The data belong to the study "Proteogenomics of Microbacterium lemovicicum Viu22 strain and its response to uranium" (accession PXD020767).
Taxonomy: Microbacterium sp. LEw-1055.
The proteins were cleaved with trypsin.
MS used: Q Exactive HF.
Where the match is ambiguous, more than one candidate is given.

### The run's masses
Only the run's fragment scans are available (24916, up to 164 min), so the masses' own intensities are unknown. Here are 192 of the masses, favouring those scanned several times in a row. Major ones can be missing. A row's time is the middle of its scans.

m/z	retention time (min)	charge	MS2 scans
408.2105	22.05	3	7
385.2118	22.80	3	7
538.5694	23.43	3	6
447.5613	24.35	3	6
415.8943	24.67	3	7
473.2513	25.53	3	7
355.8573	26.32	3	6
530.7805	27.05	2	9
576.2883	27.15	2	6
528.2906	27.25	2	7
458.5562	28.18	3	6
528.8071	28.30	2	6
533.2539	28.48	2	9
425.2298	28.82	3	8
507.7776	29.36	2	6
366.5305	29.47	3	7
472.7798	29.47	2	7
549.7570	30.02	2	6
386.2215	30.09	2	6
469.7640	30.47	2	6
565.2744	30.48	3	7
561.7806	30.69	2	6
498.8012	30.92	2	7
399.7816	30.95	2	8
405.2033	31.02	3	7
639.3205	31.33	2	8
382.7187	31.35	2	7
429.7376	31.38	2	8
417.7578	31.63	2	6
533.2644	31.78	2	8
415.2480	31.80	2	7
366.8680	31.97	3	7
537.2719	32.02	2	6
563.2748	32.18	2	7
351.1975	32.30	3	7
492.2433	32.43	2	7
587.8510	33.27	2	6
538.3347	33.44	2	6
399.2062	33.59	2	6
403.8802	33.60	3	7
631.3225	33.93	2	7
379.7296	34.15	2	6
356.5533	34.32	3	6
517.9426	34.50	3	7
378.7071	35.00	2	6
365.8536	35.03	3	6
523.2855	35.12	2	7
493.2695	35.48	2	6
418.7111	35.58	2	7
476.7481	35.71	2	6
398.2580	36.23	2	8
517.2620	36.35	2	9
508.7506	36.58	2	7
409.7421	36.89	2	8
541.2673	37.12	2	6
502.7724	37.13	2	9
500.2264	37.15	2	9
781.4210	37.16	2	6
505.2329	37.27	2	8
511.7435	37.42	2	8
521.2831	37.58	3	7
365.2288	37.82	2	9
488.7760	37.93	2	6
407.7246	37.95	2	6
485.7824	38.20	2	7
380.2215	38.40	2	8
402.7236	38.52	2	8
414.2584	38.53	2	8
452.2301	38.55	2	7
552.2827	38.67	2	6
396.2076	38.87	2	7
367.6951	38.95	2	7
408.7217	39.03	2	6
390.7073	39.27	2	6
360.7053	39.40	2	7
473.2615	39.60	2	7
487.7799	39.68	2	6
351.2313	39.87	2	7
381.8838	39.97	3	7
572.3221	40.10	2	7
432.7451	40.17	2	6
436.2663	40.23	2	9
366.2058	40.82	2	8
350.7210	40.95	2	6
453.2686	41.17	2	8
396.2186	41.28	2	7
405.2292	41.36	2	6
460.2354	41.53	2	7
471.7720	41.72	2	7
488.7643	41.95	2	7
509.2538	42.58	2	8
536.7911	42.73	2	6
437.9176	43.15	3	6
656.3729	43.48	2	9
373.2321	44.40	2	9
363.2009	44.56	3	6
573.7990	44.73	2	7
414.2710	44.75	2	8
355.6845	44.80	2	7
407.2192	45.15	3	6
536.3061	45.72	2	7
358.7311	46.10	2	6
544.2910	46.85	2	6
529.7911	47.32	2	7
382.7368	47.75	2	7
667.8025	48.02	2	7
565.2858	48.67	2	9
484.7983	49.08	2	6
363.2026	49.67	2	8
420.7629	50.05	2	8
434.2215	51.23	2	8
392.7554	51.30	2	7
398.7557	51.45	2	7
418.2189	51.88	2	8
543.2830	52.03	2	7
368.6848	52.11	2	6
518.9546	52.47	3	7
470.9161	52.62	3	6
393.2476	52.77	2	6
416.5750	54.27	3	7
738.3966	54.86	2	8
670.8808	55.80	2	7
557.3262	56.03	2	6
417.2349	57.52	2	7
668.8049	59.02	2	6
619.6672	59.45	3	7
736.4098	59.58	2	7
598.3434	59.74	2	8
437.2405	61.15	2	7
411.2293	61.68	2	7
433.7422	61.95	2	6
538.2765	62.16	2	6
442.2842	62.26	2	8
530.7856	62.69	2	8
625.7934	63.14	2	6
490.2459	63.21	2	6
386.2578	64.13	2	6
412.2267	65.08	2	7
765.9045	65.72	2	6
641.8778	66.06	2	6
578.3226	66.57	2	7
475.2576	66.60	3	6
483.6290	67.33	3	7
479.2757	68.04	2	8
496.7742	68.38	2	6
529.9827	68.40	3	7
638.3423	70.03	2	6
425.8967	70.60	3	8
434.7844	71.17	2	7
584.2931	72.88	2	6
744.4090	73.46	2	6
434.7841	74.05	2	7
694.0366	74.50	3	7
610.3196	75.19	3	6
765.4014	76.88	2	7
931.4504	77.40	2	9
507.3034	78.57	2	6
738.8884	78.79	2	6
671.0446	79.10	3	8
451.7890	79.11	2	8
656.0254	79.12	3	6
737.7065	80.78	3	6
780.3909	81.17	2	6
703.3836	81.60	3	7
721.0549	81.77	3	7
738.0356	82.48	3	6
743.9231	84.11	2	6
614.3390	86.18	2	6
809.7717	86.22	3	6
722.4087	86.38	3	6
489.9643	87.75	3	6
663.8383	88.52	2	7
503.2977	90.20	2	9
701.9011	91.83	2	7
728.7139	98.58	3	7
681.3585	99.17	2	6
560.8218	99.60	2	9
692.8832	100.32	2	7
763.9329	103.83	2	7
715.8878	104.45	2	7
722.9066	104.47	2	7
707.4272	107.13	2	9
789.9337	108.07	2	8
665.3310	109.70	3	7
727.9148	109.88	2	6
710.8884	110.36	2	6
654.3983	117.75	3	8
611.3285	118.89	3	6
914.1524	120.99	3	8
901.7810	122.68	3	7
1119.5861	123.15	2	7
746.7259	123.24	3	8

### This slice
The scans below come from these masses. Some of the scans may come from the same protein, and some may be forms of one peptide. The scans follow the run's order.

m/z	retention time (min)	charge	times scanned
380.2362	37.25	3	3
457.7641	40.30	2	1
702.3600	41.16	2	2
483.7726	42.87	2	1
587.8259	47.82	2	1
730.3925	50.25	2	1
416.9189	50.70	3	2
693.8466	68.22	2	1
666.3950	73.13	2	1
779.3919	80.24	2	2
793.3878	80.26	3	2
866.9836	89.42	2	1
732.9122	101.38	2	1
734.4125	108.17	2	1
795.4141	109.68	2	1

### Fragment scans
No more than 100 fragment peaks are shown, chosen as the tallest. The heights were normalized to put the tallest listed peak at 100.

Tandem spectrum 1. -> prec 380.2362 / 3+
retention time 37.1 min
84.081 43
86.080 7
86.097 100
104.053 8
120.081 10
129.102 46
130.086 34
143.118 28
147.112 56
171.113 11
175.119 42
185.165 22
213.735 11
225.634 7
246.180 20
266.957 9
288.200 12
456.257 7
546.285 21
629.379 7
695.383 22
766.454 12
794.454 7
Proposed sequence: VAERIPAGVVK (prob. 0.99)
What each peak is: {"84.081": "immonium K-NH3", "86.097": "immonium L/I", "129.102": "y1-H2O", "130.086": "y1-NH3", "143.118": "a2", "147.112": "y1", "171.113": "b2", "246.180": "y2", "456.257": "b4", "766.454": "a8", "794.454": "b8"}

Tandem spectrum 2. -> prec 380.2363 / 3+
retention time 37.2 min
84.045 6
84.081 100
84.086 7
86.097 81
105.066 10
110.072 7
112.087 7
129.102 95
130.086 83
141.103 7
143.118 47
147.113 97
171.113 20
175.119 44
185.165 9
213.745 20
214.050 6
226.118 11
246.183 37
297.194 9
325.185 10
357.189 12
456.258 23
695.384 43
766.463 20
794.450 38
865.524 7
Same precursor as scan 1 and at about the same time. Recurring here: scan 1's b2, b4, b8, y1 and y2.
Proposed sequence: VAERIPAGVVK (prob. 0.99)
What each peak is: {"84.045": "immonium E-H2O", "84.081": "immonium K-NH3", "86.097": "immonium L/I", "112.087": "immonium R-NH3", "129.102": "y1-H2O", "130.086": "y1-NH3", "143.118": "a2", "147.113": "y1", "171.113": "b2", "226.118": "int PAG", "246.183": "y2", "325.185": "b6-NH3(2+)", "357.189": "int AER", "456.258": "b4", "766.463": "a8", "794.450": "b8"}

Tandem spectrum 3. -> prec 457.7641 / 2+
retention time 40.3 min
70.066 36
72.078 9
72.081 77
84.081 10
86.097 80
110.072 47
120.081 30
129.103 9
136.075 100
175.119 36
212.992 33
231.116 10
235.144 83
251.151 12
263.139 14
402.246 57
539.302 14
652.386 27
Proposed sequence: YVLHGLGR (prob. 0.99)
What each peak is: {"72.081": "immonium V", "86.097": "immonium L/I", "110.072": "immonium H", "136.075": "immonium Y", "175.119": "y1", "235.144": "a2", "251.151": "int LH", "263.139": "b2", "402.246": "y4", "539.302": "y5", "652.386": "y6"}

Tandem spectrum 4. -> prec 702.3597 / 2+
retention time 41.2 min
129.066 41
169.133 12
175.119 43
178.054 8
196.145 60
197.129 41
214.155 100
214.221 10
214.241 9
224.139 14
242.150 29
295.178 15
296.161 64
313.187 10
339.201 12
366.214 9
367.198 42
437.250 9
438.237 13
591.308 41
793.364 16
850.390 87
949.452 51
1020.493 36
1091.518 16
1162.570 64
Proposed sequence: QIAAAVGSDTSVER (prob. 0.99)
What each peak is: {"175.119": "y1", "214.155": "a2", "224.139": "b2-H2O", "242.150": "b2", "295.178": "b3-H2O", "296.161": "b3-NH3", "313.187": "b3", "366.214": "b4-H2O", "367.198": "b4-NH3", "437.250": "b5-H2O", "438.237": "b5-NH3", "591.308": "y5", "793.364": "y7", "850.390": "y8", "949.452": "y9", "1020.493": "y10", "1091.518": "y11", "1162.570": "y12"}

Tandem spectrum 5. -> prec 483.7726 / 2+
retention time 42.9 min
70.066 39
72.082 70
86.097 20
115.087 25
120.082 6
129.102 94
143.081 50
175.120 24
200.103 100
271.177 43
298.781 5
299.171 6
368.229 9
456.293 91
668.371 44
Proposed sequence: AAGVPDAPIR (prob. 0.99)
What each peak is: {"70.066": "immonium P", "72.082": "immonium V", "86.097": "immonium L/I", "115.087": "a2", "143.081": "b2", "175.120": "y1", "200.103": "b3", "271.177": "y2-NH3", "299.171": "b4", "368.229": "y3-NH3", "456.293": "y4", "668.371": "y6"}

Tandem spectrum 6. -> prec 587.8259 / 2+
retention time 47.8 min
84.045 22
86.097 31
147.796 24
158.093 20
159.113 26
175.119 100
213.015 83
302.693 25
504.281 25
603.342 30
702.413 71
Proposed sequence: VSTGQVVTLDR (prob. 0.90)
What each peak is: {"84.045": "immonium Q-NH3", "86.097": "immonium L/I", "158.093": "y1-NH3", "159.113": "a2", "175.119": "y1", "504.281": "y4", "603.342": "y5", "702.413": "y6"}

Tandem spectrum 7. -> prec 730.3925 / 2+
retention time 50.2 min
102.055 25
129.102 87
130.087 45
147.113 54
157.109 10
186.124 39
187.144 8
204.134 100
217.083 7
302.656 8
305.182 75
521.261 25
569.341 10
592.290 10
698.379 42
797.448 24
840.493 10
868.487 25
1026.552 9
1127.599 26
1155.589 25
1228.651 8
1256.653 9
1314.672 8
Proposed sequence: RGELIEVAASETGK (prob. 0.99)
What each peak is: {"102.055": "immonium E", "129.102": "y1-H2O", "130.087": "y1-NH3", "147.113": "y1", "186.124": "y2-H2O", "204.134": "y2", "217.083": "int SE", "305.182": "y3", "521.261": "y5", "569.341": "b5", "592.290": "y6", "698.379": "b6", "797.448": "b7", "840.493": "a8", "868.487": "b8", "1026.552": "b10", "1127.599": "a11", "1155.589": "b11", "1228.651": "y12-H2O", "1256.653": "b12"}

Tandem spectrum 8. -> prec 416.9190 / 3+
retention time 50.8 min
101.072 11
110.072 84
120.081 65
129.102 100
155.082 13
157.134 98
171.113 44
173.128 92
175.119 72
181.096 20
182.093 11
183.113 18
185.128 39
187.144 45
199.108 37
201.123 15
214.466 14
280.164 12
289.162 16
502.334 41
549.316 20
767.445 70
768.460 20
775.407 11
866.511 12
Proposed sequence: LAPTVGAHTLLR (prob. 0.90)
What each peak is: {"110.072": "immonium H", "157.134": "a2", "171.113": "int PT-CO", "173.128": "int TV-CO", "175.119": "y1", "181.096": "int PT-H2O", "183.113": "int TV-H2O", "185.128": "b2", "199.108": "int PT", "201.123": "int TV", "502.334": "y4", "767.445": "y7", "866.511": "y8"}

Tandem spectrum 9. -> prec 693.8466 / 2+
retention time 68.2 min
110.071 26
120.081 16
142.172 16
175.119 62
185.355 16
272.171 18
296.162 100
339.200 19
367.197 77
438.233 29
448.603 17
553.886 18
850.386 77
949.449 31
Against scan 4, the neutral mass is about 17.03 Da lighter. Recurring here: that scan's y1, y8 and y9. Moved by the same mass: scan 4's b3 to 296.162.
Proposed sequence: (pyro)-QIAAAVGSDTSVER (prob. 0.90)
What each peak is: {"175.119": "y1", "296.162": "b3", "339.200": "a4", "367.197": "b4", "438.233": "b5", "850.386": "y8", "949.449": "y9"}

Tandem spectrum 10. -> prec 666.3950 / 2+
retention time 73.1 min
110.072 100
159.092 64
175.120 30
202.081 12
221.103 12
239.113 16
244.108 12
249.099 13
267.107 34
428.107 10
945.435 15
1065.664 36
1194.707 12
Proposed sequence: HEGALQLPVVIR (prob. 0.90)
What each peak is: {"110.072": "immonium H", "175.120": "y1", "239.113": "a2", "249.099": "b2-H2O", "267.107": "b2", "1065.664": "y10", "1194.707": "y11"}

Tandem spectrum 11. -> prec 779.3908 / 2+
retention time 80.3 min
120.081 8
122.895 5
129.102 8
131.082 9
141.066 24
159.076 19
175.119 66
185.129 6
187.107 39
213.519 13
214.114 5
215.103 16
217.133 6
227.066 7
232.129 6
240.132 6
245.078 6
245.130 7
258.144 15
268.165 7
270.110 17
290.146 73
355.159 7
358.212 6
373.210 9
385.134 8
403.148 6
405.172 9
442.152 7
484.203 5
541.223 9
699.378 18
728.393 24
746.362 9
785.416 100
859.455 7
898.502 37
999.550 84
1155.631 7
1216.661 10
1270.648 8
Proposed sequence: GTEDGVTIGPLIDDR (prob. 0.99)
What each peak is: {"131.082": "a2", "141.066": "b2-H2O", "159.076": "b2", "175.119": "y1", "227.066": "int ED-H2O", "240.132": "int GVT-H2O", "245.078": "int ED", "258.144": "int GVT", "268.165": "int IGP", "270.110": "b3-H2O", "290.146": "y2", "385.134": "b4-H2O", "403.148": "b4", "405.172": "y3", "442.152": "b5-H2O", "541.223": "b6-H2O", "728.393": "y6", "785.416": "y7", "898.502": "y8", "999.550": "y9", "1155.631": "y11", "1270.648": "y12"}

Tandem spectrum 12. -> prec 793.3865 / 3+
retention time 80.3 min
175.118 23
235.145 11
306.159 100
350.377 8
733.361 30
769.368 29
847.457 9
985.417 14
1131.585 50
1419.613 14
Proposed sequence: YREAVNLLGDYVTDKGYDMR (prob. 0.90)
What each peak is: {"175.118": "y1", "306.159": "y2", "733.361": "b6", "769.368": "y6", "1131.585": "b10", "1419.613": "y12"}

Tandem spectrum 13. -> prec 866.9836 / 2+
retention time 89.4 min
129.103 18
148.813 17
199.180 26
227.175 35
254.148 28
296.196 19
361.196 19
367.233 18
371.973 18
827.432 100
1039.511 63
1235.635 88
Proposed sequence: LLASLPVPDPVQQEAR (prob. 0.90)
What each peak is: {"199.180": "a2", "227.175": "b2", "367.233": "b4-H2O", "827.432": "y7", "1039.511": "y9", "1235.635": "y11"}

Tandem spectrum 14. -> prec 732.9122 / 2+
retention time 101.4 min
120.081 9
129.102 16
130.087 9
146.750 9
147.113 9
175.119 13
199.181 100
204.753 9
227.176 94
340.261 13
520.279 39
Proposed sequence: IILLVDNYPEFK as its M+1 isotope (prob. 0.90)
What each peak is: {"120.081": "immonium F", "129.102": "y1-H2O", "130.087": "y1-NH3", "147.113": "y1", "199.181": "a2", "227.176": "b2", "340.261": "b3", "520.279": "y4"}

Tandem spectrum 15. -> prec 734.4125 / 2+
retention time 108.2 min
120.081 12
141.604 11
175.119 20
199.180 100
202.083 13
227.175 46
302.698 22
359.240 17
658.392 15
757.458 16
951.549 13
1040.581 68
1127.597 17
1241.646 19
Proposed sequence: LINSPADVLADALR (prob. 0.99)
What each peak is: {"175.119": "y1", "199.180": "a2", "202.083": "int NS", "227.175": "b2", "359.240": "y3", "658.392": "y6", "757.458": "y7", "1040.581": "y10", "1127.597": "y11", "1241.646": "y12"}

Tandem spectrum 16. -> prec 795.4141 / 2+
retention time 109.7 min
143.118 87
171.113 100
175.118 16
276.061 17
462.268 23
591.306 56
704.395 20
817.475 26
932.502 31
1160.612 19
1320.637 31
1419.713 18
Proposed sequence: AVVC(cam)DLDLLESLSR (prob. 0.99)
What each peak is: {"143.118": "a2", "171.113": "b2", "175.118": "y1", "462.268": "y4", "591.306": "y5", "704.395": "y6", "817.475": "y7", "932.502": "y8", "1160.612": "y10", "1320.637": "y11", "1419.713": "y12"}

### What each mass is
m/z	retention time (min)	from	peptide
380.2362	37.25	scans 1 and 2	VAERIPAGVVK
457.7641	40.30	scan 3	YVLHGLGR
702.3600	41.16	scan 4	QIAAAVGSDTSVER
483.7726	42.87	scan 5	AAGVPDAPIR
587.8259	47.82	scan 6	VSTGQVVTLDR
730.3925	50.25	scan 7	RGELIEVAASETGK
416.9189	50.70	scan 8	LAPTVGAHTLLR
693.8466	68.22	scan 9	(pyro)-QIAAAVGSDTSVER
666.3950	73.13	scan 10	HEGALQLPVVIR
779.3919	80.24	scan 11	GTEDGVTIGPLIDDR
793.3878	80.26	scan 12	YREAVNLLGDYVTDKGYDMR
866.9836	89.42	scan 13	LLASLPVPDPVQQEAR
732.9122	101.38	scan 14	IILLVDNYPEFK as its M+1 isotope
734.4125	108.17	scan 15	LINSPADVLADALR
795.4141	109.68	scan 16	AVVC(cam)DLDLLESLSR